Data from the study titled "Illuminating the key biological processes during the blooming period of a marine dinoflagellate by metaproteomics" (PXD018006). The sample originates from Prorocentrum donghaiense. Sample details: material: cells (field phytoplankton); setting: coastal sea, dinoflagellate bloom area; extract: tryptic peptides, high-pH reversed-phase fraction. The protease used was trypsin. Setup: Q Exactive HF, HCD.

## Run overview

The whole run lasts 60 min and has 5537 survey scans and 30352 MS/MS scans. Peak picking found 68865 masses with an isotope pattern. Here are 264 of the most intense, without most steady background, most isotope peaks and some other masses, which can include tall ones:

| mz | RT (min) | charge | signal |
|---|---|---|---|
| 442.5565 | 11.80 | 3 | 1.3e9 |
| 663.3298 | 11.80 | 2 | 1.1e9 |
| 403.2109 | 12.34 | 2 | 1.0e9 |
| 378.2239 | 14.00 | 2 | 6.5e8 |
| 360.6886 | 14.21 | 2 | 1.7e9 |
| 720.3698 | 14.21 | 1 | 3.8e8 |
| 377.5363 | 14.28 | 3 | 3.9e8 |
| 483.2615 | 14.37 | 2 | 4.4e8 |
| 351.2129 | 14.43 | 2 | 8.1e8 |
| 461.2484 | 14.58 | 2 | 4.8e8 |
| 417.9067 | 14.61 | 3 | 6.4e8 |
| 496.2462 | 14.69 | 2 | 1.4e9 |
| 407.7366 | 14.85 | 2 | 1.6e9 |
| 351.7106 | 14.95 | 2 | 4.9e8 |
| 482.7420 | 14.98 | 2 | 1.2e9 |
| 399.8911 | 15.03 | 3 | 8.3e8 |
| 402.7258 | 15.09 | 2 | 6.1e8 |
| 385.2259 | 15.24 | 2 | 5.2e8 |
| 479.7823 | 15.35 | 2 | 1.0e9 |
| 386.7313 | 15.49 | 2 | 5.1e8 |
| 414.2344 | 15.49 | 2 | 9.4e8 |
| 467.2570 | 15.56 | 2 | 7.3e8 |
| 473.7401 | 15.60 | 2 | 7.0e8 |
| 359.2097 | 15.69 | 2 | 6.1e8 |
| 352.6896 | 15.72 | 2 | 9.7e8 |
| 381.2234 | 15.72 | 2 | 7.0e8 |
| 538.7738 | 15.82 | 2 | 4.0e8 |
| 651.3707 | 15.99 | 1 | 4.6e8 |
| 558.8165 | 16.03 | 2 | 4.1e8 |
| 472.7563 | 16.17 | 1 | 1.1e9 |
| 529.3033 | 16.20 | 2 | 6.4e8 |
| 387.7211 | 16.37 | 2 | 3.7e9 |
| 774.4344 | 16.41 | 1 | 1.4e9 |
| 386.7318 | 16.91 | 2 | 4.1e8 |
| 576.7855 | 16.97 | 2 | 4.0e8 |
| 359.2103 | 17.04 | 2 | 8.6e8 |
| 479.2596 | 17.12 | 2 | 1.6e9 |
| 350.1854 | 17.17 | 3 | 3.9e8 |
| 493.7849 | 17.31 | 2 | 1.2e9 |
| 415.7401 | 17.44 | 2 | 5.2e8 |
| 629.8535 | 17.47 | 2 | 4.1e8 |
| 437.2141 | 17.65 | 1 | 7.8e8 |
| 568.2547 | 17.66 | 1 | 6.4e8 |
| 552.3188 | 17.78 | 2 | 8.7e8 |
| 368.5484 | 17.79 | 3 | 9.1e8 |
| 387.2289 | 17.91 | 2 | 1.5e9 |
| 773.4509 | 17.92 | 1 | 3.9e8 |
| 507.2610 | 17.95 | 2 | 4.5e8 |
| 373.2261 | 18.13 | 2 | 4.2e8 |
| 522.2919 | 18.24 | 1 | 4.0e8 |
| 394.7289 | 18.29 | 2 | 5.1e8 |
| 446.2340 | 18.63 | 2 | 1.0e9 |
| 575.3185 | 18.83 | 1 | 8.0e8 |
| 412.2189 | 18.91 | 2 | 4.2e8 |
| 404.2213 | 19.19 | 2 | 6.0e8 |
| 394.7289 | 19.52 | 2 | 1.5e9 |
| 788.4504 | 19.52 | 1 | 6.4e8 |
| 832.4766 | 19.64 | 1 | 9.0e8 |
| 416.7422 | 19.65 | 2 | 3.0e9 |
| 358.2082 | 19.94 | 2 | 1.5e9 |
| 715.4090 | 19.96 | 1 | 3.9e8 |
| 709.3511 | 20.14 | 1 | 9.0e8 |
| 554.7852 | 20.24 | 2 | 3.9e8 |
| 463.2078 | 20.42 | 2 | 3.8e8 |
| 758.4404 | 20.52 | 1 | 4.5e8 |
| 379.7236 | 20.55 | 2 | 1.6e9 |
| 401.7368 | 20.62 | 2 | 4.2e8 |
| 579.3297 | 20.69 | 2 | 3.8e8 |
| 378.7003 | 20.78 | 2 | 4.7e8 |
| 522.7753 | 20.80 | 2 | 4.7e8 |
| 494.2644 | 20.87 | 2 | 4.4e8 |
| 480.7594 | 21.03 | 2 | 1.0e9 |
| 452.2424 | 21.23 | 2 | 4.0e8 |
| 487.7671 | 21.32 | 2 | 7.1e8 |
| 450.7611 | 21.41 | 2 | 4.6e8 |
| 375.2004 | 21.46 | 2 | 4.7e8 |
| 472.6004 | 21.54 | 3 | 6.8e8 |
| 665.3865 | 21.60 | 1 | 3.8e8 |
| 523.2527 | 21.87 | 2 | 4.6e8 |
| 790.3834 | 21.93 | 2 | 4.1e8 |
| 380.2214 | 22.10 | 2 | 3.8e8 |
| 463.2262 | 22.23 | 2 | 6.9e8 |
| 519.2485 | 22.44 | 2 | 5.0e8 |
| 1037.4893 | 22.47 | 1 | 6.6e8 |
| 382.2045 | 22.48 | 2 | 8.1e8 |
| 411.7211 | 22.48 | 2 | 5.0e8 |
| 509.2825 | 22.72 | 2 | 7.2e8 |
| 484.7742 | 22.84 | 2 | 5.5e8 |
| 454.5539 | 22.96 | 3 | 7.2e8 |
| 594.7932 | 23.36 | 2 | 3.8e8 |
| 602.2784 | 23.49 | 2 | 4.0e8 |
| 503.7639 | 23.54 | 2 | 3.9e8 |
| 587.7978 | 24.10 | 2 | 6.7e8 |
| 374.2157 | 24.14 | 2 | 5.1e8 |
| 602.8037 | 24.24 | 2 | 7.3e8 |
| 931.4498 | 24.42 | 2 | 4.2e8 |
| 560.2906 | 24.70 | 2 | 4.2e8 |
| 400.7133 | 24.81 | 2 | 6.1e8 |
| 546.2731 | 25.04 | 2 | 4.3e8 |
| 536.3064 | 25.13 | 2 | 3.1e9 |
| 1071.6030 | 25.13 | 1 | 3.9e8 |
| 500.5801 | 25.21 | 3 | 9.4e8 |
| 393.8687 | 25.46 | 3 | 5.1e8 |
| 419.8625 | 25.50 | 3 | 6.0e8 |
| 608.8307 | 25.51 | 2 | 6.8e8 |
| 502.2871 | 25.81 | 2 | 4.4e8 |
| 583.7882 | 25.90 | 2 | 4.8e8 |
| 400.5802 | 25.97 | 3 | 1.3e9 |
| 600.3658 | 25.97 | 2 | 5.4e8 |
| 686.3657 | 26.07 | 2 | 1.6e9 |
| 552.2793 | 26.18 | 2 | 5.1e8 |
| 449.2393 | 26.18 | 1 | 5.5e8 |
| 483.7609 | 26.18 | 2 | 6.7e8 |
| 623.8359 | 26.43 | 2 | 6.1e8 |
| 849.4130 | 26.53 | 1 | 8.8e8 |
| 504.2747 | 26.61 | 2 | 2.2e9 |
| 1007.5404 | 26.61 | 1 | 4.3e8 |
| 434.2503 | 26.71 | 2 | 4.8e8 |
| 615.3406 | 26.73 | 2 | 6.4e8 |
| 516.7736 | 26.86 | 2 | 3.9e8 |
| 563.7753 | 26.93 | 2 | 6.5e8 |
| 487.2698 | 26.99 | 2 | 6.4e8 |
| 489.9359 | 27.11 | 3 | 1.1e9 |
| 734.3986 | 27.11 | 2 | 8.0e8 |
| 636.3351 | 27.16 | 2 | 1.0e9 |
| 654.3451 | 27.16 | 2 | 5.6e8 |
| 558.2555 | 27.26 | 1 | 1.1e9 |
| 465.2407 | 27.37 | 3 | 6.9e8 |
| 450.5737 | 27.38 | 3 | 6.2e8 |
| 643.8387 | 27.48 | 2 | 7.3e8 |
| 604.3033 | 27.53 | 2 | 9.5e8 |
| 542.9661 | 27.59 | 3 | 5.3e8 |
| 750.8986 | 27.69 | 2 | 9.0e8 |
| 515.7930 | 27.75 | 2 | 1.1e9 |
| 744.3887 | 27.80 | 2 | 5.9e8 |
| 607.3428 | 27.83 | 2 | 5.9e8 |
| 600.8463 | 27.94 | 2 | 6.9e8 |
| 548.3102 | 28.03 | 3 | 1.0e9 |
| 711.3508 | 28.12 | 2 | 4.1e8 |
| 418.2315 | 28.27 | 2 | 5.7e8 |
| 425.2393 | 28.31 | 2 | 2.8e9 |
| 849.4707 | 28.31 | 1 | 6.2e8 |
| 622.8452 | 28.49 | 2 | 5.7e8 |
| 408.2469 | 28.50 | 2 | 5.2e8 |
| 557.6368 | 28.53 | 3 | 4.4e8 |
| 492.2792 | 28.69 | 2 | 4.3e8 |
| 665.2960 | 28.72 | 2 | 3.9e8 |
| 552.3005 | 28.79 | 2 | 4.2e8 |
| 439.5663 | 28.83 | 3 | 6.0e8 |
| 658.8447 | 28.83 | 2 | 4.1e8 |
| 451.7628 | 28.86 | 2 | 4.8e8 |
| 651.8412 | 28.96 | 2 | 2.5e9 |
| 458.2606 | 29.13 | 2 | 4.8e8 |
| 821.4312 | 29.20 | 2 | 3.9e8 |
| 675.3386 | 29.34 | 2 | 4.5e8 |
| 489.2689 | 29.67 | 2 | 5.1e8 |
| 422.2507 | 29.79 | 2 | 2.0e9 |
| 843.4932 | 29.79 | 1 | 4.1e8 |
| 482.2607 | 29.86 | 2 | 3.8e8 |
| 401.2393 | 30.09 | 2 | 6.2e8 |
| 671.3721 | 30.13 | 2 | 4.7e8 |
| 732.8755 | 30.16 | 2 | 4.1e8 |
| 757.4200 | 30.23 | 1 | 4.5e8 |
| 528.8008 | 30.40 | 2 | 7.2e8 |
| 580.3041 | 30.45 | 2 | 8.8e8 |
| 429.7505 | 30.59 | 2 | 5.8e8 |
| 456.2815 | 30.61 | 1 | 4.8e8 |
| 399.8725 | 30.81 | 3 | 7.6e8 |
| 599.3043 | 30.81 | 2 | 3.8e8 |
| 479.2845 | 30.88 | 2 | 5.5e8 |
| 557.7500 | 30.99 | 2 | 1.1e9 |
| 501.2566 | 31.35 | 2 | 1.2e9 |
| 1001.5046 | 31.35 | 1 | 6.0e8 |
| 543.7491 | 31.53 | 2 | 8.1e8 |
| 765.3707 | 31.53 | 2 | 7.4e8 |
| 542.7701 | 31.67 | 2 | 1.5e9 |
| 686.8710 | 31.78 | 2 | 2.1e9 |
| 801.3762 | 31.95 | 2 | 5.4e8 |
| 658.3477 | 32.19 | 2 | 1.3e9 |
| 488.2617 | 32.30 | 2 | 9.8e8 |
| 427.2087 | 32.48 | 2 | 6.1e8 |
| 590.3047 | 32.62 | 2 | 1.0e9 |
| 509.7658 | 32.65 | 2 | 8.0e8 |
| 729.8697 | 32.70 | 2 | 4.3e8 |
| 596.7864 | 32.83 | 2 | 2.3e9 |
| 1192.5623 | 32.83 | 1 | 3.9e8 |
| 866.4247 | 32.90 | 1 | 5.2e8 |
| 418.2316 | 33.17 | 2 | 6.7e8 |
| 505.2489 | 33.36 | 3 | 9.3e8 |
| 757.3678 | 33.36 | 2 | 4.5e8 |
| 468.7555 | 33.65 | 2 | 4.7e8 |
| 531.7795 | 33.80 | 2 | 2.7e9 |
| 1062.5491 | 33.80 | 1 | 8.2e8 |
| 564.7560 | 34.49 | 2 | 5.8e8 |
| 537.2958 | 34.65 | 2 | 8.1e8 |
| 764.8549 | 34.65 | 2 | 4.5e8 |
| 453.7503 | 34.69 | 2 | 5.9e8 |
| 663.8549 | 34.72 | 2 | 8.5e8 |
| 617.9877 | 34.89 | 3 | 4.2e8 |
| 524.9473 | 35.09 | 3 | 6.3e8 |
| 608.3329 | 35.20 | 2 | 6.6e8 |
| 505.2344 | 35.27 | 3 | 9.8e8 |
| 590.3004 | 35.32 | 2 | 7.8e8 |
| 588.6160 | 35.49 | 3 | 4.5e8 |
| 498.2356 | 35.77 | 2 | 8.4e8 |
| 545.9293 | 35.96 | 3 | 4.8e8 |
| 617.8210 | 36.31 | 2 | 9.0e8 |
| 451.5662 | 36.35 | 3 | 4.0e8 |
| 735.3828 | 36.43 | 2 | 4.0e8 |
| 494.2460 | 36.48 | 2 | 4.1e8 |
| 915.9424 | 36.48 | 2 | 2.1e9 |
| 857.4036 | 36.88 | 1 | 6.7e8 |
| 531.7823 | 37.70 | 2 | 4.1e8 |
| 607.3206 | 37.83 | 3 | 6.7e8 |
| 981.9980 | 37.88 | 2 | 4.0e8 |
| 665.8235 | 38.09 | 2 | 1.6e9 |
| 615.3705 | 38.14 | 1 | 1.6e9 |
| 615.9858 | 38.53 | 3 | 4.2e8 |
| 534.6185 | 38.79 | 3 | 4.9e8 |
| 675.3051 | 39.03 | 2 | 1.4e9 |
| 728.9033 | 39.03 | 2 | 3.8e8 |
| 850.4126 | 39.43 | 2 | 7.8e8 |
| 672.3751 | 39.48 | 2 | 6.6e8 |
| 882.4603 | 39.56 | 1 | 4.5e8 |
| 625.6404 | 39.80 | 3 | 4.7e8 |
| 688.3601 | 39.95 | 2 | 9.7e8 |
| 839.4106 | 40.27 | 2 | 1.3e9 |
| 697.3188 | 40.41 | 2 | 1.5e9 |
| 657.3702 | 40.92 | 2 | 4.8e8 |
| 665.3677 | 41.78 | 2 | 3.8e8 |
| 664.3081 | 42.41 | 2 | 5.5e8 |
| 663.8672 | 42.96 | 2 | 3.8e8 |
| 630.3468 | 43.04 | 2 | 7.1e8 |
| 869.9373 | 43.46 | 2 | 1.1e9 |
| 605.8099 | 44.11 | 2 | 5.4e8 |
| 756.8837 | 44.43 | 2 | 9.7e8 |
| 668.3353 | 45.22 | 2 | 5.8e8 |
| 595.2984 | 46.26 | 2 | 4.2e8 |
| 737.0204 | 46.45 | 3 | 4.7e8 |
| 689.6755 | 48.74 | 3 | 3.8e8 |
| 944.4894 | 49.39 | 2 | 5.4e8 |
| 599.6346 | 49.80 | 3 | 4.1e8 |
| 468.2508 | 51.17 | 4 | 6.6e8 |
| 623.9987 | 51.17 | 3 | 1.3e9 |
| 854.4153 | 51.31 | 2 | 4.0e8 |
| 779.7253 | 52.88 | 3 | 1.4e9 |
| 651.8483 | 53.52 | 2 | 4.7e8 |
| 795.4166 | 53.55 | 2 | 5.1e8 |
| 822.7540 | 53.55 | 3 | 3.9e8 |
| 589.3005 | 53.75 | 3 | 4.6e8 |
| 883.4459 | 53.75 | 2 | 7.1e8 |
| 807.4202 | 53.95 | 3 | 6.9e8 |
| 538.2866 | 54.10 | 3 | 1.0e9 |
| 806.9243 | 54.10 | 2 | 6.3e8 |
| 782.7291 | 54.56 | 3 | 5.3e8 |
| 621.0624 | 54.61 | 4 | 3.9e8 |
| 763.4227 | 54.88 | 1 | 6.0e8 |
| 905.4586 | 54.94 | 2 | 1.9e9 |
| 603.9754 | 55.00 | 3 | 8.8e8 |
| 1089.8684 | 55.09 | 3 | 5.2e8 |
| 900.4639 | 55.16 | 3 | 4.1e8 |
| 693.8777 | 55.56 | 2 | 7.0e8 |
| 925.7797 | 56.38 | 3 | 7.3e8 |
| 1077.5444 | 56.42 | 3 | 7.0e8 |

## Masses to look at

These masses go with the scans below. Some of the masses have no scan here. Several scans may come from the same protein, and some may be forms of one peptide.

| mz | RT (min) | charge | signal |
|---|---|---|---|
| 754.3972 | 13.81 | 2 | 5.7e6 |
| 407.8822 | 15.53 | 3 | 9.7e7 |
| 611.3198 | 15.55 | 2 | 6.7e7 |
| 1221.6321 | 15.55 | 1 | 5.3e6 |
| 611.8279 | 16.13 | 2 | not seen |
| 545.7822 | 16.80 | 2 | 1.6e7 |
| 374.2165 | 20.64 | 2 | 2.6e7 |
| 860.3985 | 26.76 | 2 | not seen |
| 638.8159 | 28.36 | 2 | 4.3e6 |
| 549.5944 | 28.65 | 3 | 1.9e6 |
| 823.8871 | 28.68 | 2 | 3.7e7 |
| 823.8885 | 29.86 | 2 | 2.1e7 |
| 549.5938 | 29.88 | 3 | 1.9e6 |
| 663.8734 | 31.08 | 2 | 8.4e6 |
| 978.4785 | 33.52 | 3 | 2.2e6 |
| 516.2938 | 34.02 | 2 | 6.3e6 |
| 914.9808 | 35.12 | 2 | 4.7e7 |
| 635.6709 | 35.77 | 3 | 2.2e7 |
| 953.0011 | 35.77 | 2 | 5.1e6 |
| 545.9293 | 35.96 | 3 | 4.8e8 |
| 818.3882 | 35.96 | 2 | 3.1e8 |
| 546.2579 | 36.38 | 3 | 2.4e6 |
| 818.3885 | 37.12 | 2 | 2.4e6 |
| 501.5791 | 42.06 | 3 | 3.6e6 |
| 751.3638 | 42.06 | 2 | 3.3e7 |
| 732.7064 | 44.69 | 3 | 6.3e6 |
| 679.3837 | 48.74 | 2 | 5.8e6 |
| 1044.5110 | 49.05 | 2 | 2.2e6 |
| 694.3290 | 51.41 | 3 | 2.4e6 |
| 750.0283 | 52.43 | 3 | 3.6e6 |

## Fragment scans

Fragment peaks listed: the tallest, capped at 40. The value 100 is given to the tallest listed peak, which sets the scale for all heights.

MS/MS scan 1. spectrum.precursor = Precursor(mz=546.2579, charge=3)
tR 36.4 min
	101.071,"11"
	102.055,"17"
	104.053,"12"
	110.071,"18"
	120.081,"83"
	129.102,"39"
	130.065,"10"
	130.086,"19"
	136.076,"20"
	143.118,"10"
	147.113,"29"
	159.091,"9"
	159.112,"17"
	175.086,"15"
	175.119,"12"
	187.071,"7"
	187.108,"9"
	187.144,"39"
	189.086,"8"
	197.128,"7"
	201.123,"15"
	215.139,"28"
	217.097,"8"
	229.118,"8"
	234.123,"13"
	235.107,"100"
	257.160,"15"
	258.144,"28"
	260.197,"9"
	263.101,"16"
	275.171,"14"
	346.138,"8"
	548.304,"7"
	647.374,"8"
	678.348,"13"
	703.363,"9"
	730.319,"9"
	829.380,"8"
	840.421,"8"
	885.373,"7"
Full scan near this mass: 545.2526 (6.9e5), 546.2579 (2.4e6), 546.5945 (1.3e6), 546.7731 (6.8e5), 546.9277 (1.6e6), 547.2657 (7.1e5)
What it could be:
  DFTISTMHAELDQK with an M+1 precursor, 85%
Fragment assignments: [(235.11, "a2"), (120.08, "imm. F"), (187.14, "int(TI-CO)"), (129.10, "y1-H2O"), (147.11, "y1"), (258.14, "y2-NH3"), (215.14, "int(TI)"), (130.09, "y1-NH3"), (110.07, "imm. H"), (102.06, "imm. E"), (263.10, "b2"), (257.16, "y2-H2O"), (201.12, "int(IS)"), (275.17, "y2"), (104.05, "imm. M"), (101.07, "imm. Q"), (703.36, "y6"), (840.42, "y7"), (229.12, "int(LD)"), (189.09, "int(ST)"), (346.14, "b3-H2O"), (197.13, "int(TI-H2O)")]

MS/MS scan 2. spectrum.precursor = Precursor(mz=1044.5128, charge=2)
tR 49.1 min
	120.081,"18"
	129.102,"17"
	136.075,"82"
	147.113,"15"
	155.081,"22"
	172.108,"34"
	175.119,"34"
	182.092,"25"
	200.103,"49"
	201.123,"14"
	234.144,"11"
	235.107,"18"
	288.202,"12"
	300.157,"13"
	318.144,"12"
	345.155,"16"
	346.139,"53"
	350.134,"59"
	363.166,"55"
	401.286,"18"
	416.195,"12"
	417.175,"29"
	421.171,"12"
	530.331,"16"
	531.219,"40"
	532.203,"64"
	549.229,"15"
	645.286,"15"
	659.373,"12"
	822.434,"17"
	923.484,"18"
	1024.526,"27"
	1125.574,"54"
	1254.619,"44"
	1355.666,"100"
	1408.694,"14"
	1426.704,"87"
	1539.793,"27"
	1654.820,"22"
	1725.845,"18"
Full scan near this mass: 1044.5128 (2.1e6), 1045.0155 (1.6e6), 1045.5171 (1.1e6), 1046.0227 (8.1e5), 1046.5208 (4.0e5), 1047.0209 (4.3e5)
What it could be:
  QAYADLATETTTYEELLR, 99%
Fragment assignments: [(1355.67, "y11"), (1426.70, "y12"), (136.08, "imm. Y"), (532.20, "b5-NH3"), (350.13, "int(YAD)"), (363.17, "b3"), (1125.57, "y9"), (346.14, "b3-NH3"), (200.10, "b2"), (1254.62, "y10"), (531.22, "b5-H2O"), (172.11, "a2"), (175.12, "y1"), (417.18, "b4-NH3"), (1539.79, "y13"), (1024.53, "y8"), (182.09, "b2-H2O"), (1654.82, "y14"), (1725.85, "y15"), (923.48, "y7"), (235.11, "int(AY)"), (401.29, "y3"), (822.43, "y6"), (530.33, "y4"), (345.16, "b3-H2O"), (549.23, "b5"), (645.29, "b6-NH3"), (1408.69, "y12-H2O"), (300.16, "int(ADL)"), (421.17, "int(AYAD)"), (288.20, "y2"), (659.37, "y5"), (416.20, "b4-H2O")]

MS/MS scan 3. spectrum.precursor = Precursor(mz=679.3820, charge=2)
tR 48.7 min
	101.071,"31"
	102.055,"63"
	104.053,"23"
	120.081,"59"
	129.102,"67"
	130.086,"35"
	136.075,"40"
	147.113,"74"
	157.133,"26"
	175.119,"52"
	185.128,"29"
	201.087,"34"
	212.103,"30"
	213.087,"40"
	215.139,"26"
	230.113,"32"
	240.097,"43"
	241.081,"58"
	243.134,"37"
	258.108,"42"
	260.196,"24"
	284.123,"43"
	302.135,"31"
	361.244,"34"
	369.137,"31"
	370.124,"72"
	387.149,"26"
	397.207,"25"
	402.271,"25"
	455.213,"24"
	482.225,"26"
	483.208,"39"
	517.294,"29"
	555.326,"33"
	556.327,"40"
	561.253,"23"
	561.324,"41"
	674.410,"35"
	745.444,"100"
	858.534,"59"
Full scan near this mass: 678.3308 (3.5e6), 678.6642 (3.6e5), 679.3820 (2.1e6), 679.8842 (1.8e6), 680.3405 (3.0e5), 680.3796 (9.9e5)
What it could be:
  ETALAELLDAIAK, 90%
Fragment assignments: [(147.11, "y1"), (129.10, "y1-H2O"), (102.06, "a1"), (284.12, "b3-H2O"), (213.09, "b2-H2O"), (130.09, "y1-NH3"), (555.33, "y11-H2O++"), (302.14, "b3"), (517.29, "y5"), (402.27, "y4"), (397.21, "b4-H2O")]

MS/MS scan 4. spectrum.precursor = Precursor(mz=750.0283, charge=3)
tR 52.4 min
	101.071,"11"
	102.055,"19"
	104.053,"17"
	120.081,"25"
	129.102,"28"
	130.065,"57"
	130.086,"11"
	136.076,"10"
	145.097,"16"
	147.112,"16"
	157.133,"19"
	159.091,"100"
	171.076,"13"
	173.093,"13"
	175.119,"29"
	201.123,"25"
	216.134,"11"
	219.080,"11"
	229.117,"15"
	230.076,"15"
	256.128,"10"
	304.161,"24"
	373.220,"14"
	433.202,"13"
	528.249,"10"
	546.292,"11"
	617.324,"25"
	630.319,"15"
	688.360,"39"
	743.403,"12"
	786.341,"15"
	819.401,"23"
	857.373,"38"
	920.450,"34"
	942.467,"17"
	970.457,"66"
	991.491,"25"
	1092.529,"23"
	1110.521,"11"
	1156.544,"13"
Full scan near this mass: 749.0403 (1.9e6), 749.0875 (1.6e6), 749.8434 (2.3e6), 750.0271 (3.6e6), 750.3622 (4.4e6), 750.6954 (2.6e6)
What it could be:
  RQQDEEALWTATMAALEER, 99%
Fragment assignments: [(159.09, "imm. W"), (970.46, "b8"), (688.36, "y6"), (857.37, "b7"), (920.45, "y8"), (175.12, "y1"), (991.49, "y9"), (617.32, "y5"), (304.16, "y2"), (1092.53, "y10"), (819.40, "y7"), (102.06, "imm. E"), (942.47, "a8"), (104.05, "imm. M"), (145.10, "int(TA-CO)"), (786.34, "b6"), (433.20, "y3"), (173.09, "int(TA)"), (1156.54, "b9"), (101.07, "imm. Q"), (546.29, "y4"), (528.25, "b4")]

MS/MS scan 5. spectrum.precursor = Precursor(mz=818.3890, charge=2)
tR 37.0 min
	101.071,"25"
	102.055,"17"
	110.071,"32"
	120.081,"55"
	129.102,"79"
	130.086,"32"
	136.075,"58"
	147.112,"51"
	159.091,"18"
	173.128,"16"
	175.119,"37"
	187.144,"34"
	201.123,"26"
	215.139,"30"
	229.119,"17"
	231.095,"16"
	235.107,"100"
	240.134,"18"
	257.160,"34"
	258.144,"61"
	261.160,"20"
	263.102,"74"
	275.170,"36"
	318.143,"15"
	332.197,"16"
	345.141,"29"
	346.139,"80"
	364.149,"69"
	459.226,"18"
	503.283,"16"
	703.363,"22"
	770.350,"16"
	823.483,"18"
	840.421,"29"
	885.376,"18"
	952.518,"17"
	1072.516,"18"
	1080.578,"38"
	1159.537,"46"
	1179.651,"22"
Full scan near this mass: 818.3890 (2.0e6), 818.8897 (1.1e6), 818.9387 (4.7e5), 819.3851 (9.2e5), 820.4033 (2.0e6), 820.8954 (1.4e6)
What it could be:
  DFTISTMHAELDQK, 99%
Fragment assignments: [(235.11, "a2"), (346.14, "b3-H2O"), (129.10, "y1-H2O"), (263.10, "b2"), (364.15, "b3"), (258.14, "y2-NH3"), (120.08, "imm. F"), (147.11, "y1"), (1159.54, "y10"), (275.17, "y2"), (257.16, "y2-H2O"), (187.14, "int(TI-CO)"), (110.07, "imm. H"), (130.09, "y1-NH3"), (215.14, "int(TI)"), (840.42, "y7"), (201.12, "int(IS)"), (101.07, "imm. Q"), (703.36, "y6"), (459.23, "b4-H2O"), (1072.52, "y9"), (102.06, "imm. E"), (229.12, "int(LD)"), (173.13, "int(IS-CO)"), (503.28, "y4")]

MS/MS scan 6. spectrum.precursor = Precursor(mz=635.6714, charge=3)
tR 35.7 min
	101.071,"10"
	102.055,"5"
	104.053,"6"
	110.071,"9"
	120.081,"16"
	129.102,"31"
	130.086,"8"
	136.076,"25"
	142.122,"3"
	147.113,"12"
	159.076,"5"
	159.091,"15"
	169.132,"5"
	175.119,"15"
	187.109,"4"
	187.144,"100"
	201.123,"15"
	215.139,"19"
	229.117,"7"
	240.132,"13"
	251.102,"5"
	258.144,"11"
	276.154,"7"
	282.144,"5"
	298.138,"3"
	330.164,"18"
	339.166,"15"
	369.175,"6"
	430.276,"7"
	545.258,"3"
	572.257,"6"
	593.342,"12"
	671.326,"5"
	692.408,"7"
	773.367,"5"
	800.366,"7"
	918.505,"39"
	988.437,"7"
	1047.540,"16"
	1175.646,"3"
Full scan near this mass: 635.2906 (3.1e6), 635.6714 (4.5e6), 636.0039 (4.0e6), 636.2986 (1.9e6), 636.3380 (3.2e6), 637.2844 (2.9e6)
What it could be:
  TIDLSAEKEPEVYAAIR, 99%
Fragment assignments: [(187.14, "a2"), (918.51, "y8"), (136.08, "imm. Y"), (215.14, "b2"), (330.16, "b3"), (1047.54, "y9"), (201.12, "int(LS)"), (175.12, "y1"), (240.13, "int(EK-H2O)"), (593.34, "y5"), (258.14, "int(EK)"), (430.28, "y4"), (229.12, "int(ID)"), (692.41, "y6"), (102.06, "imm. E"), (159.08, "int(SA)"), (1175.65, "y10")]

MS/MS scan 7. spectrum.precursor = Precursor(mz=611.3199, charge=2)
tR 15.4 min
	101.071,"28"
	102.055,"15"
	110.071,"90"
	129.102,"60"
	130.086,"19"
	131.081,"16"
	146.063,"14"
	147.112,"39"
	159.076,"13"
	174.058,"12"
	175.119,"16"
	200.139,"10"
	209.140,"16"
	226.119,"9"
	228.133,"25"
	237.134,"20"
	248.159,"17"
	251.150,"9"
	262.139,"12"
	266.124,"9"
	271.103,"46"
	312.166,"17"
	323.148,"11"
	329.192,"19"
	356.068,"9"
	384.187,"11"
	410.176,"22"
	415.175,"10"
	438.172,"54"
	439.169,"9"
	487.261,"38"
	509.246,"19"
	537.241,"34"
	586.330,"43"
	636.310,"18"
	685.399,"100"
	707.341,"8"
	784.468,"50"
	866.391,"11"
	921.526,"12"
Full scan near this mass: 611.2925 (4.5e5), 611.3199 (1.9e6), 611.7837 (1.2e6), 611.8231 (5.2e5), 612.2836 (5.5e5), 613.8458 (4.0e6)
What it could be:
  DGQHVVVGTPGR, 99%
Fragment assignments: [(685.40, "y7"), (110.07, "imm. H"), (438.17, "b4"), (784.47, "y8"), (586.33, "y6"), (487.26, "y5"), (537.24, "b5"), (101.07, "imm. Q"), (410.18, "a4"), (237.13, "int(HV)"), (509.25, "a5"), (329.19, "y3"), (636.31, "b6"), (312.17, "y3-NH3"), (175.12, "y1"), (209.14, "int(HV-CO)"), (131.08, "int(GT-CO)"), (159.08, "int(GT)"), (921.53, "y9"), (323.15, "int(GQH)"), (266.12, "int(QH)")]

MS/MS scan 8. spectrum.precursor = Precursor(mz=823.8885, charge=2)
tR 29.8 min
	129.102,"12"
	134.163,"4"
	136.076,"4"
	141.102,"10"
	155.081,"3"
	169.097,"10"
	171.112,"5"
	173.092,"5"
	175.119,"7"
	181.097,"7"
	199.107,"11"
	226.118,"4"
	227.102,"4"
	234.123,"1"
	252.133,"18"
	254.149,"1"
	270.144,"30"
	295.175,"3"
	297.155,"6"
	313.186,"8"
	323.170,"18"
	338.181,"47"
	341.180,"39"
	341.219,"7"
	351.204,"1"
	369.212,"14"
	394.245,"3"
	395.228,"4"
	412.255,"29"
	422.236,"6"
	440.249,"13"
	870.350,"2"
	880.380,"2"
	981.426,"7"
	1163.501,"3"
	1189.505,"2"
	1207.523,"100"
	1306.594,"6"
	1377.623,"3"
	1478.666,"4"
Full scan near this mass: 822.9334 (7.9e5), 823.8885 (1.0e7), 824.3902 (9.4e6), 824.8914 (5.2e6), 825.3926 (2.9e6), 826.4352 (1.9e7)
What it could be:
  APTAVPETTYYN[Deamidated]YR, 99%
Fragment assignments: [(1207.52, "y9"), (338.18, "y2"), (341.18, "b4"), (270.14, "b3"), (412.26, "a5"), (323.17, "b4-H2O"), (252.13, "b3-H2O"), (369.21, "int(PTAV)"), (440.25, "b5"), (199.11, "int(PT)"), (141.10, "a2"), (169.10, "b2"), (313.19, "a4"), (981.43, "y7"), (181.10, "int(PT-H2O)"), (175.12, "y1"), (1306.59, "y10"), (422.24, "b5-H2O"), (173.09, "int(TA)"), (171.11, "int(AV)"), (136.08, "imm. Y"), (227.10, "int(PE)"), (1478.67, "y12"), (1377.62, "y11"), (155.08, "int(TA-H2O)"), (880.38, "y6"), (1189.51, "y9-H2O")]

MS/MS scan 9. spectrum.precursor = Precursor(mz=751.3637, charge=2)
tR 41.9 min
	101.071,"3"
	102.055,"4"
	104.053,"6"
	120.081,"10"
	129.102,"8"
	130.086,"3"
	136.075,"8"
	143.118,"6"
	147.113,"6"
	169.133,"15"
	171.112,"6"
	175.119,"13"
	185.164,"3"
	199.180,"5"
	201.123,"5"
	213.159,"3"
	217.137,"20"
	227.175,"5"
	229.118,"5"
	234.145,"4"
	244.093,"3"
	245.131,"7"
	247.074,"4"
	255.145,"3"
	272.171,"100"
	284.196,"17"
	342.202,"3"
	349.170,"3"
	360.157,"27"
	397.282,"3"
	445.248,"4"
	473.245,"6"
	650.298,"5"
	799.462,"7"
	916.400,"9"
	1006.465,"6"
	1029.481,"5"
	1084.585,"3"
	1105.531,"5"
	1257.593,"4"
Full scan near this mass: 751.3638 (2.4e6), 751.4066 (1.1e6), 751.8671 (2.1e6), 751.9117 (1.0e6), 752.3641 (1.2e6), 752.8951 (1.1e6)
What it could be:
  IMDLLDDEVADPR, 99%
Fragment assignments: [(272.17, "y2"), (360.16, "b3"), (217.14, "a2"), (175.12, "y1"), (916.40, "y8"), (245.13, "b2"), (171.11, "int(VA)"), (104.05, "imm. M"), (473.25, "b4"), (143.12, "int(VA-CO)"), (201.12, "int(DL-CO)"), (229.12, "int(DL)"), (227.18, "int(LL)"), (1029.48, "y9"), (199.18, "int(LL-CO)"), (247.07, "int(MD)"), (102.06, "imm. E"), (445.25, "a4"), (1257.59, "y11"), (342.20, "int(DLL)"), (255.15, "y2-NH3")]

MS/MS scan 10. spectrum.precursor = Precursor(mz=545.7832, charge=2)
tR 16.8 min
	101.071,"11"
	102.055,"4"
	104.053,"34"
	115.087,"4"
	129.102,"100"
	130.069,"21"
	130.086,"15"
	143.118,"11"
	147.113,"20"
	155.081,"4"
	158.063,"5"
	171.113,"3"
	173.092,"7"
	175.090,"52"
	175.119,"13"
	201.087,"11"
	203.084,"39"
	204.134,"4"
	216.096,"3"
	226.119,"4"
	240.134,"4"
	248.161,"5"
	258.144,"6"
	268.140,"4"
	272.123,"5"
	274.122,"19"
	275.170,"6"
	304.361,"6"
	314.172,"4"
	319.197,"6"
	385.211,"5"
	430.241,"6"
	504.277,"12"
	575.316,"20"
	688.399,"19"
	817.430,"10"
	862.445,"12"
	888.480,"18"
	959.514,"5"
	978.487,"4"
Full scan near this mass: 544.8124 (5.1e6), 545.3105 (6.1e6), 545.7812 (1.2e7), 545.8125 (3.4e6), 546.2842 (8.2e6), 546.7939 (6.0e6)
What it could be:
  MAAELATQQK, 99%
Fragment assignments: [(129.10, "y1-H2O"), (175.09, "a2"), (203.08, "b2"), (104.05, "imm. M"), (575.32, "y5"), (147.11, "y1"), (688.40, "y6"), (274.12, "b3"), (888.48, "y8"), (130.09, "y1-NH3"), (504.28, "y4"), (201.09, "int(AE)"), (101.07, "imm. Q"), (817.43, "y7"), (173.09, "int(AT)"), (258.14, "y2-NH3"), (275.17, "y2"), (272.12, "int(AAE)"), (959.51, "y9"), (385.21, "int(AAEL)"), (102.06, "imm. E"), (155.08, "int(AT-H2O)"), (314.17, "int(AEL)")]

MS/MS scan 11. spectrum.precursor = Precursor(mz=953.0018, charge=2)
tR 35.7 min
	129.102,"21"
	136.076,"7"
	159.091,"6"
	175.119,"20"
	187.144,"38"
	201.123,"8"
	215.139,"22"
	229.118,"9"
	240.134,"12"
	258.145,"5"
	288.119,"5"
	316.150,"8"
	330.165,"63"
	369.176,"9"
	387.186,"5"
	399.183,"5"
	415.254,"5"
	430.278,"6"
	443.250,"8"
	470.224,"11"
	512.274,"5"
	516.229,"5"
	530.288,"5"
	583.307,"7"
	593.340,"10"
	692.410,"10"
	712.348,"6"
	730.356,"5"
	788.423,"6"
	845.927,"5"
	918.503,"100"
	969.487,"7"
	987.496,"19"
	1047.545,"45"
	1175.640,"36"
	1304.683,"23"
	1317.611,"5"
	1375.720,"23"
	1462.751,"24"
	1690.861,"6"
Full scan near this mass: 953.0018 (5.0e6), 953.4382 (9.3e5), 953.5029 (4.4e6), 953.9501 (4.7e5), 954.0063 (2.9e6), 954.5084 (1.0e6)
Same neutral mass as scan 6, in a different charge state and at about the same time. Recurring here: scan 6's b3, y1, y4, y5, y6, y8, y9 and y10.
What it could be:
  TIDLSAEKEPEVYAAIR, 99%
Fragment assignments: [(918.50, "y8"), (330.17, "b3"), (1047.55, "y9"), (187.14, "a2"), (1175.64, "y10"), (1462.75, "y13"), (1304.68, "y11"), (1375.72, "y12"), (215.14, "b2"), (175.12, "y1"), (987.50, "b9"), (240.13, "int(EK-H2O)"), (593.34, "y5"), (692.41, "y6"), (369.18, "int(EKE-H2O)"), (229.12, "int(ID)"), (201.12, "int(LS)"), (443.25, "b4"), (316.15, "int(DLS)"), (583.31, "b6-H2O"), (136.08, "imm. Y"), (969.49, "b9-H2O"), (1690.86, "y15"), (430.28, "y4"), (712.35, "b7-H2O"), (788.42, "y14++"), (512.27, "b5-H2O"), (845.93, "y15++"), (415.25, "a4"), (258.15, "int(EK)"), (387.19, "int(EKE)"), (288.12, "int(SAE)"), (730.36, "b7")]

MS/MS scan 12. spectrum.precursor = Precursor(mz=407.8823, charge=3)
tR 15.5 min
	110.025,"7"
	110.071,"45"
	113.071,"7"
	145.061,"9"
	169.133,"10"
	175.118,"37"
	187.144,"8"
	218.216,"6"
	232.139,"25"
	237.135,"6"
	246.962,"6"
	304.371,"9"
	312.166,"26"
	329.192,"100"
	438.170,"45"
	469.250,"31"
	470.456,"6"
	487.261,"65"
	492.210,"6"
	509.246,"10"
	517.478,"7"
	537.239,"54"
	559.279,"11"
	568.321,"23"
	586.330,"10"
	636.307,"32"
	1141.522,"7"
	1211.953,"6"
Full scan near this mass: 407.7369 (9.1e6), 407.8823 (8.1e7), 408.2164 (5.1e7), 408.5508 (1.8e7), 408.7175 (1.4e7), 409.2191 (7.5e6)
Same neutral mass as scan 7, at another charge and at about the same time. The peaks in common include that scan's b4, b5, b6, y1, y3, y5 and y6.
What it could be:
  DGQHVVVGTPGR, 99%
Fragment assignments: [(329.19, "y3"), (487.26, "y5"), (537.24, "b5"), (438.17, "b4"), (110.07, "imm. H"), (175.12, "y1"), (636.31, "b6"), (469.25, "y5-H2O"), (312.17, "y3-NH3"), (232.14, "y2"), (568.32, "y6-H2O"), (509.25, "a5"), (586.33, "y6"), (145.06, "a2"), (237.14, "int(HV)")]

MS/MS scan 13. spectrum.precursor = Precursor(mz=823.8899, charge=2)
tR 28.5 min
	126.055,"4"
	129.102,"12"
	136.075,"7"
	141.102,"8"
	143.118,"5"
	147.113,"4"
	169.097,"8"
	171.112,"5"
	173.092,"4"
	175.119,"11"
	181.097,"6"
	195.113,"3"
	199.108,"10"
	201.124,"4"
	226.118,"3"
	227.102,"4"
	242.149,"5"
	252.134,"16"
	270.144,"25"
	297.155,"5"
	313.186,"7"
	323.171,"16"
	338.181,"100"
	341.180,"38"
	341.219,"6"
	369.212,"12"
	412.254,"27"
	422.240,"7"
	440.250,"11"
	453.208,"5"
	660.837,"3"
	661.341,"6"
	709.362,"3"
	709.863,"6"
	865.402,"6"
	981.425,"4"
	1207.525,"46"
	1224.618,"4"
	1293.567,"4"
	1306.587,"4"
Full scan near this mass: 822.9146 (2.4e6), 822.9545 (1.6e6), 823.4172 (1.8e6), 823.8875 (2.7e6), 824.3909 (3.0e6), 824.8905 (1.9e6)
The same precursor as scan 8. Shared peaks include that scan's b3, b4, b5, y1, y2, y7, y9 and y10.
What it could be:
  APTAVPETTYYN[Deamidated]YR, 99%
Fragment assignments: [(338.18, "y2"), (1207.53, "y9"), (341.18, "b4"), (412.25, "a5"), (270.14, "b3"), (252.13, "b3-H2O"), (323.17, "b4-H2O"), (369.21, "int(PTAV)"), (440.25, "b5"), (175.12, "y1"), (199.11, "int(PT)"), (169.10, "b2"), (141.10, "a2"), (136.08, "imm. Y"), (313.19, "a4"), (422.24, "b5-H2O"), (181.10, "int(PT-H2O)"), (453.21, "y3"), (143.12, "int(AV-CO)"), (171.11, "int(AV)"), (242.15, "a3"), (227.10, "int(PE)"), (173.09, "int(TA)"), (981.43, "y7"), (1306.59, "y10")]

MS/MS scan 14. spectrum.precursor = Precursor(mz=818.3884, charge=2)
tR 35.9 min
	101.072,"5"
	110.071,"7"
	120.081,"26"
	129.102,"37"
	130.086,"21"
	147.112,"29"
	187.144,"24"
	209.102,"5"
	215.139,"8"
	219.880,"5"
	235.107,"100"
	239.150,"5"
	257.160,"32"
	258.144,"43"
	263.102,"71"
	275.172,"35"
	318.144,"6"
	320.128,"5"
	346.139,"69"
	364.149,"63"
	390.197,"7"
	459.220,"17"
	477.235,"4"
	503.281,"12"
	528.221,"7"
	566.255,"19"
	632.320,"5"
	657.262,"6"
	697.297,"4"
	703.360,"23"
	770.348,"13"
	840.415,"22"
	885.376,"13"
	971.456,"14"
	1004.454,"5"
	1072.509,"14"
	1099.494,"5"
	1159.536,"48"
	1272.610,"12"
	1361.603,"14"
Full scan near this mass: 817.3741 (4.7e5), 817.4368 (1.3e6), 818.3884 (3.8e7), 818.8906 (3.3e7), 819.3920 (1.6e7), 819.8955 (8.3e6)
The same precursor as scan 5. The peaks in common include scan 5's b3, y1, y2, y4, y6, y7, y9 and y10.
What it could be:
  DFTISTMHAELDQK, 99%
Fragment assignments: [(235.11, "a2"), (263.10, "b2"), (346.14, "b3-H2O"), (364.15, "b3"), (1159.54, "y10"), (258.14, "y2-NH3"), (129.10, "y1-H2O"), (275.17, "y2"), (257.16, "y2-H2O"), (147.11, "y1"), (120.08, "imm. F"), (187.14, "int(TI-CO)"), (703.36, "y6"), (840.42, "y7"), (130.09, "y1-NH3"), (459.22, "b4-H2O"), (1072.51, "y9"), (971.46, "y8"), (1361.60, "b12"), (503.28, "y4"), (1272.61, "y11"), (215.14, "int(TI)"), (390.20, "y3"), (110.07, "imm. H"), (1004.45, "b9"), (101.07, "imm. Q"), (632.32, "y5"), (209.10, "int(HA)"), (320.13, "int(STM)"), (477.24, "b4")]

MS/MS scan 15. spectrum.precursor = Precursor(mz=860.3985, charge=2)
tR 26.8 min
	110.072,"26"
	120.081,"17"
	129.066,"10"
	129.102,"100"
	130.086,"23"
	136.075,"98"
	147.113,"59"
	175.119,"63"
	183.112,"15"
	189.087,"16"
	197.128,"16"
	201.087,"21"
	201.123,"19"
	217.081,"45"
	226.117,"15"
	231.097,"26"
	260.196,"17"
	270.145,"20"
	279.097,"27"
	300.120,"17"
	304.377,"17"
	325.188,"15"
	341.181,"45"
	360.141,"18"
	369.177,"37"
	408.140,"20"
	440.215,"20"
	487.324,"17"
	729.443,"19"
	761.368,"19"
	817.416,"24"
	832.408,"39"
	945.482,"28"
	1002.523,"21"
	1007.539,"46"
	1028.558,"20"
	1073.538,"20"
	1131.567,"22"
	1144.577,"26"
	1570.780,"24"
What it could be:
  SETEEAQLANEEELK, 99%
Fragment assignments: [(129.10, "y1-H2O"), (147.11, "y1"), (217.08, "b2"), (832.41, "y7"), (945.48, "y8"), (1144.58, "y10"), (130.09, "y1-NH3"), (1073.54, "y9"), (761.37, "y6"), (360.14, "int(ETE)"), (260.20, "y2"), (300.12, "b3-H2O"), (189.09, "a2")]

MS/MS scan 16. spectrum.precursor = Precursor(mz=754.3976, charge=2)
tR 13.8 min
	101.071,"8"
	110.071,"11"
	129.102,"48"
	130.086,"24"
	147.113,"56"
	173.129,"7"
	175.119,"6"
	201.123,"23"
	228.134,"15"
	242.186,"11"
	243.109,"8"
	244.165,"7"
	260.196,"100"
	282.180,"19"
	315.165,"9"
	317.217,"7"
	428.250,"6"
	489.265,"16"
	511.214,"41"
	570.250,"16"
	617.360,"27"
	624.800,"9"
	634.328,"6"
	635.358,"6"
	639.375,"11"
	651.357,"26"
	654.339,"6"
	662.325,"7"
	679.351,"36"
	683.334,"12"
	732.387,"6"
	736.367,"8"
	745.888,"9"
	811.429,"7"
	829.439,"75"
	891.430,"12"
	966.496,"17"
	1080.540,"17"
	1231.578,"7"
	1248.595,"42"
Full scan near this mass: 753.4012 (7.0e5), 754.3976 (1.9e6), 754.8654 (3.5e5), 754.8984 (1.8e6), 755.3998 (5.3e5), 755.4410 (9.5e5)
What it could be: no confident match

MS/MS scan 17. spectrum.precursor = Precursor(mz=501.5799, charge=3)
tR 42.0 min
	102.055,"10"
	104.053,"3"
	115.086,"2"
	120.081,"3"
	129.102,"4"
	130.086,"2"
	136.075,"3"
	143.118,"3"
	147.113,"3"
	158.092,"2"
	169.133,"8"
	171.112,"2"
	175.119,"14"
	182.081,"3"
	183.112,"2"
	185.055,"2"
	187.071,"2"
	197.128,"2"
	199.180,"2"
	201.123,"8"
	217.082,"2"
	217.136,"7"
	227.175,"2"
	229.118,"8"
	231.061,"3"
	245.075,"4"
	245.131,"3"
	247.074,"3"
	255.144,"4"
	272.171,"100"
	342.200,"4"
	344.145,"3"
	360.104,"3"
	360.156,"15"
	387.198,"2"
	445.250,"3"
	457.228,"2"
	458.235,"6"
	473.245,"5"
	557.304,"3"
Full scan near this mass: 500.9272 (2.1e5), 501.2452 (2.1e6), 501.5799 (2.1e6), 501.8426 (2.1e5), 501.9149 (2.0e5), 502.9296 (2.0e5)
What it could be:
  IMDLLDDEVADPR with an M+1 precursor, 99%
Fragment assignments: [(272.17, "y2"), (360.16, "b3"), (175.12, "y1"), (102.06, "imm. E"), (201.12, "int(DL-CO)"), (229.12, "int(DL)"), (217.14, "a2"), (458.24, "y4"), (473.25, "b4"), (245.08, "int(DE)"), (342.20, "int(DLL)"), (255.14, "y2-NH3"), (231.06, "int(DD)"), (557.30, "y5"), (344.15, "int(LDD)"), (104.05, "imm. M"), (245.13, "b2"), (445.25, "a4"), (360.10, "int(DDE)"), (143.12, "int(VA-CO)"), (247.07, "int(MD)"), (217.08, "int(DE-CO)"), (171.11, "int(VA)"), (199.18, "int(LL-CO)"), (227.18, "int(LL)"), (158.09, "y1-NH3"), (187.07, "int(AD)"), (387.20, "y3"), (457.23, "int(DLLD)")]

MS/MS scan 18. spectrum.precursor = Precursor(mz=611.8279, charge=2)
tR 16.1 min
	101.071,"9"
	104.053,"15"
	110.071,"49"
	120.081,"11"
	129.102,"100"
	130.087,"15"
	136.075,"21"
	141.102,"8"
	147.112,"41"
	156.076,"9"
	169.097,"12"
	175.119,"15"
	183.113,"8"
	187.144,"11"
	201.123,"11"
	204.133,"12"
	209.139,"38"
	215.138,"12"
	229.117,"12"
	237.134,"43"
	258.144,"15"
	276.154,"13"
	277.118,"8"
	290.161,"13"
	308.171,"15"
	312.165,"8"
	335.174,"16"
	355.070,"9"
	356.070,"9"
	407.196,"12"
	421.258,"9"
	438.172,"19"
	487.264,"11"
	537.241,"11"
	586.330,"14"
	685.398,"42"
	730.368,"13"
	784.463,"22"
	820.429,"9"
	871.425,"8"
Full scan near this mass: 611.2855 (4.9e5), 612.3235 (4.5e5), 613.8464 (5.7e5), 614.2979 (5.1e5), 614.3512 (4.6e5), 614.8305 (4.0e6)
What it could be:
  DGQHVVVGTPGR with an M+1 precursor, 75%
Fragment assignments: [(110.07, "imm. H"), (685.40, "y7"), (784.46, "y8"), (438.17, "b4"), (258.14, "int(VGT)"), (175.12, "y1"), (586.33, "y6"), (487.26, "y5"), (537.24, "b5"), (101.07, "imm. Q"), (312.17, "y3-NH3")]

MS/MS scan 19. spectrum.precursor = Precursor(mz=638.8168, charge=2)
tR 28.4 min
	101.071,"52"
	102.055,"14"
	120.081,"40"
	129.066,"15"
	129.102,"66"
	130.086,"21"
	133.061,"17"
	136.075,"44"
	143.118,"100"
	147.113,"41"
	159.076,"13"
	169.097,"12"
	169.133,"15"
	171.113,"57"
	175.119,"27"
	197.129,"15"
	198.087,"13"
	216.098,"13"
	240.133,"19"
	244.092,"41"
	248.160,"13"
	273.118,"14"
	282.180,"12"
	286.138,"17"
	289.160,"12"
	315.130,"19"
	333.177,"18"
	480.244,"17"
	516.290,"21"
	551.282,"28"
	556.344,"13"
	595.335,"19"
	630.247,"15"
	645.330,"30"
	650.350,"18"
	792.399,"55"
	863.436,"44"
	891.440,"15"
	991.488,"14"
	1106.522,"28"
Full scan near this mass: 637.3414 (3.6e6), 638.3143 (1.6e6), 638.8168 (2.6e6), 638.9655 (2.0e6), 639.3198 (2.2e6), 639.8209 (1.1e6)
What it could be:
  AVDQAFENLNR, 99%
Fragment assignments: [(143.12, "a2"), (171.11, "b2"), (792.40, "y6"), (101.07, "imm. Q"), (863.44, "y7"), (244.09, "int(DQ)"), (120.08, "imm. F"), (645.33, "y5"), (1106.52, "y9"), (175.12, "y1"), (516.29, "y4"), (315.13, "int(DQA)"), (286.14, "b3"), (991.49, "y8"), (102.06, "imm. E"), (216.10, "int(DQ-CO)"), (289.16, "y2")]

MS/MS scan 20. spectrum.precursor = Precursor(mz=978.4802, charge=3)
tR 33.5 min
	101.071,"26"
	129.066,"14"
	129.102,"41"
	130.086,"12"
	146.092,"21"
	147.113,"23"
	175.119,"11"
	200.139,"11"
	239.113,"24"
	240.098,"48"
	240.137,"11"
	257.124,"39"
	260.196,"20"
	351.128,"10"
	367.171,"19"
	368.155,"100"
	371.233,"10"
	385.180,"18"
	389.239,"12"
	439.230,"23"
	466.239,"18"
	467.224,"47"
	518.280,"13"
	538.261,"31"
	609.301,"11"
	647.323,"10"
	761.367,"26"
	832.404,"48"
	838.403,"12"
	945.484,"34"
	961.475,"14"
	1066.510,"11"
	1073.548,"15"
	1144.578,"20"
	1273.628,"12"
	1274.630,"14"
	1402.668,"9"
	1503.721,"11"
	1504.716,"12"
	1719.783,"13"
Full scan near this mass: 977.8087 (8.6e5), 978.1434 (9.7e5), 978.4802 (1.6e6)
What it could be:
  EQQVAATEVEKSETEEAQLANEEELK with an M+1 precursor, 90%
Fragment assignments: [(368.16, "b3-H2O"), (832.40, "y7"), (240.10, "b2-H2O"), (467.22, "b4-H2O"), (129.10, "y1-H2O"), (257.12, "int(QQ)"), (945.48, "y8"), (538.26, "b5-H2O"), (761.37, "y6"), (101.07, "imm. Q"), (147.11, "y1"), (260.20, "y2"), (1144.58, "y10"), (1073.55, "y9"), (1274.63, "y11 M+1"), (1719.78, "y15"), (518.28, "y4"), (130.09, "y1-NH3"), (1504.72, "y13 M+1"), (389.24, "y3"), (1273.63, "y11"), (609.30, "b6-H2O"), (1503.72, "y13"), (371.23, "y3-H2O"), (647.32, "y5"), (1402.67, "y12")]

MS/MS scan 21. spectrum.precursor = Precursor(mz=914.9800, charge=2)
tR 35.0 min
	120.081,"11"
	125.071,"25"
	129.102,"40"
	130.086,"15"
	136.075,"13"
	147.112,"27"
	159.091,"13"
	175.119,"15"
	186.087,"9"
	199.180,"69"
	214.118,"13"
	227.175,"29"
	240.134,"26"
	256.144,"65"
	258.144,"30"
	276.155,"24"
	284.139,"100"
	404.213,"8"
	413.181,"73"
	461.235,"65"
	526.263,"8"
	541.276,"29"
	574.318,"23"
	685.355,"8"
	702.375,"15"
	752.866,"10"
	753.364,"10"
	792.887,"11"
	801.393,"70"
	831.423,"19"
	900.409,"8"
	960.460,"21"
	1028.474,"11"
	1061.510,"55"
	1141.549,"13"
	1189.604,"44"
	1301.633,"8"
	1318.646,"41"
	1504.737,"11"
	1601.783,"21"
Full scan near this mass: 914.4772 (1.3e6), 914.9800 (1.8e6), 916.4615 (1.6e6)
What it could be:
  LLPWEKTEEQLGQEK with an M+1 precursor, 99%
Fragment assignments: [(284.14, "int(PW)"), (413.18, "int(PWE)"), (801.39, "y13++"), (199.18, "a2"), (256.14, "int(PW-CO)"), (461.24, "y4"), (1061.51, "y9"), (1189.60, "y10"), (1318.65, "y11"), (129.10, "y1-H2O"), (258.14, "y2-H2O"), (541.28, "int(PWEK)"), (227.18, "b2"), (147.11, "y1"), (276.16, "y2"), (574.32, "y5"), (960.46, "y8"), (1601.78, "y13"), (831.42, "y7"), (130.09, "y1-NH3"), (702.38, "y6"), (159.09, "imm. W"), (1504.74, "y12"), (753.36, "y12++ M+1"), (752.87, "y12++"), (186.09, "int(GQ)"), (526.26, "int(LPWE)"), (404.21, "y3"), (685.36, "y6-NH3")]

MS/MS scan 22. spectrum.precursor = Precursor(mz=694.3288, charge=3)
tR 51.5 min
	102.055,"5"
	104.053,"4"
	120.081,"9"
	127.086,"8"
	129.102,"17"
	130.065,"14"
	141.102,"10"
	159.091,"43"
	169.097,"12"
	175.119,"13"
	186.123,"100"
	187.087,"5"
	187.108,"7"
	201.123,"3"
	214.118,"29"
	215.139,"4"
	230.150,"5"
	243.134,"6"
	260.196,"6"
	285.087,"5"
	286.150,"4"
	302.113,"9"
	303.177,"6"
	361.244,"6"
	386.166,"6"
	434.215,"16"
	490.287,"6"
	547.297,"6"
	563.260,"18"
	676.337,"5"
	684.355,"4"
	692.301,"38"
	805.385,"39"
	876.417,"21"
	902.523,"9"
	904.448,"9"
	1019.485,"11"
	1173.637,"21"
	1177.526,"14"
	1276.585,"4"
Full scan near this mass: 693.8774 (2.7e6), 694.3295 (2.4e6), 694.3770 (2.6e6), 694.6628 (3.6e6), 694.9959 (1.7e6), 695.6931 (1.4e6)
What it could be:
  AGPAHLEEAWDVLEEMQR, 99%
Fragment assignments: [(159.09, "imm. W"), (805.39, "b8"), (692.30, "y5"), (876.42, "b9"), (563.26, "y4"), (434.22, "b5"), (1177.53, "b11"), (175.12, "y1"), (169.10, "int(PA)"), (1019.49, "y8"), (141.10, "int(PA-CO)"), (904.45, "y7"), (302.11, "int(WD)"), (547.30, "b6"), (243.13, "int(LE)"), (303.18, "y2"), (676.34, "b7"), (102.06, "imm. E"), (104.05, "imm. M"), (1276.59, "b12"), (286.15, "y2-NH3"), (215.14, "int(LE-CO)")]

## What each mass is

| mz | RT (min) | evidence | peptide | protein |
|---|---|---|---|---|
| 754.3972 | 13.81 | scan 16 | unlabelled | - |
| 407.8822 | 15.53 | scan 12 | DGQHVVVGTPGR | RNA helicase (A0ABN9TB50) |
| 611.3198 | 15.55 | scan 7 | DGQHVVVGTPGR | RNA helicase (A0ABN9TB50) |
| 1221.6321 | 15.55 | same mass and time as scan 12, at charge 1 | DGQHVVVGTPGR | RNA helicase (A0ABN9TB50) |
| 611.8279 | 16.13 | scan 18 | DGQHVVVGTPGR with an M+1 precursor (uncertain) | RNA helicase (A0ABN9TB50), if the peptide is right |
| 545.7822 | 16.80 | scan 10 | MAAELATQQK | NADP-dependent oxidoreductase domain-containing protein (A0ABN9P765) |
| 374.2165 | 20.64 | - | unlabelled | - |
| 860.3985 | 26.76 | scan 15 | SETEEAQLANEEELK | NADP-dependent oxidoreductase domain-containing protein (A0ABN9P765) |
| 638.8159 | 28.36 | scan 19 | AVDQAFENLNR | a variant or close relative of Uncharacterized protein (A0ABN9SMB1) |
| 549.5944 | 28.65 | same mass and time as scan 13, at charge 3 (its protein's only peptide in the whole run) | APTAVPETTYYN[Deamidated]YR | Uncharacterized protein (A0ABN9UY06) (rests on one peptide) |
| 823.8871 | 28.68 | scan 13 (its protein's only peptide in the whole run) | APTAVPETTYYN[Deamidated]YR | Uncharacterized protein (A0ABN9UY06) (rests on one peptide) |
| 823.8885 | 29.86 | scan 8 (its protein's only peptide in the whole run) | APTAVPETTYYN[Deamidated]YR | Uncharacterized protein (A0ABN9UY06) (rests on one peptide) |
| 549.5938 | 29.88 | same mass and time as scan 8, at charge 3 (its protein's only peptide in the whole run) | APTAVPETTYYN[Deamidated]YR | Uncharacterized protein (A0ABN9UY06) (rests on one peptide) |
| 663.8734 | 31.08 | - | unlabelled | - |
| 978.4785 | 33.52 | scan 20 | EQQVAATEVEKSETEEAQLANEEELK with an M+1 precursor | NADP-dependent oxidoreductase domain-containing protein (A0ABN9P765) |
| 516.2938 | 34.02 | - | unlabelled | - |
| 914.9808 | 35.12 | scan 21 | LLPWEKTEEQLGQEK with an M+1 precursor | NADP-dependent oxidoreductase domain-containing protein (A0ABN9P765) |
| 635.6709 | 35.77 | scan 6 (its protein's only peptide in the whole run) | TIDLSAEKEPEVYAAIR | phosphoenolpyruvate carboxykinase (ATP) (A0ABN9U277) (rests on one peptide) |
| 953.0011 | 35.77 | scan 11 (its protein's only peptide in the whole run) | TIDLSAEKEPEVYAAIR | phosphoenolpyruvate carboxykinase (ATP) (A0ABN9U277) (rests on one peptide) |
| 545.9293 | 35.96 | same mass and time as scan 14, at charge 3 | DFTISTMHAELDQK | RNA helicase (A0ABN9TB50) |
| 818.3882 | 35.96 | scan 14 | DFTISTMHAELDQK | RNA helicase (A0ABN9TB50) |
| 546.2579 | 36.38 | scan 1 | DFTISTMHAELDQK with an M+1 precursor | RNA helicase (A0ABN9TB50) |
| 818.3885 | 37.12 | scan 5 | DFTISTMHAELDQK | RNA helicase (A0ABN9TB50) |
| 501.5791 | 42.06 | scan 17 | IMDLLDDEVADPR with an M+1 precursor | Peptidylprolyl isomerase (A0ABN9UWE8) |
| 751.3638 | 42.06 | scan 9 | IMDLLDDEVADPR | Peptidylprolyl isomerase (A0ABN9UWE8) |
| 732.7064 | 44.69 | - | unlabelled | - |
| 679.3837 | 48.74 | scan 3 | ETALAELLDAIAK | a variant or close relative of NADP-dependent oxidoreductase domain-containing protein (A0ABN9P765) |
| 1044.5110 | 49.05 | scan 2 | QAYADLATETTTYEELLR | Uncharacterized protein (A0ABN9SMB1) |
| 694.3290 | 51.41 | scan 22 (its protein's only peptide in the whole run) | AGPAHLEEAWDVLEEMQR | PROP1-like PPR domain-containing protein (A0ABN9YD75) (rests on one peptide) |
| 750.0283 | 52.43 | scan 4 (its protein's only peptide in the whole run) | RQQDEEALWTATMAALEER | Reverse transcriptase Ty1/copia-type domain-containing protein (A0ABN9VT49) (rests on one peptide) |

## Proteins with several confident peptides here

- Scans 1, 5, 7, 12 and 14: 2 peptides of RNA helicase (PCOR1329_LOCUS36943, A0ABN9TB50, Prorocentrum cordatum). These scans cover residues 135-146 and 281-294 of its 391 residues. Scan 18 may belong here too.
- Scans 2 and 19: 2 peptides of Uncharacterized protein (PCOR1329_LOCUS30822, A0ABN9SMB1, Prorocentrum cordatum) or of its close relatives.
- Scans 3, 10, 15, 20 and 21: 5 peptides of NADP-dependent oxidoreductase domain-containing protein (PCOR1329_LOCUS298, A0ABN9P765, Prorocentrum cordatum) or of its close relatives.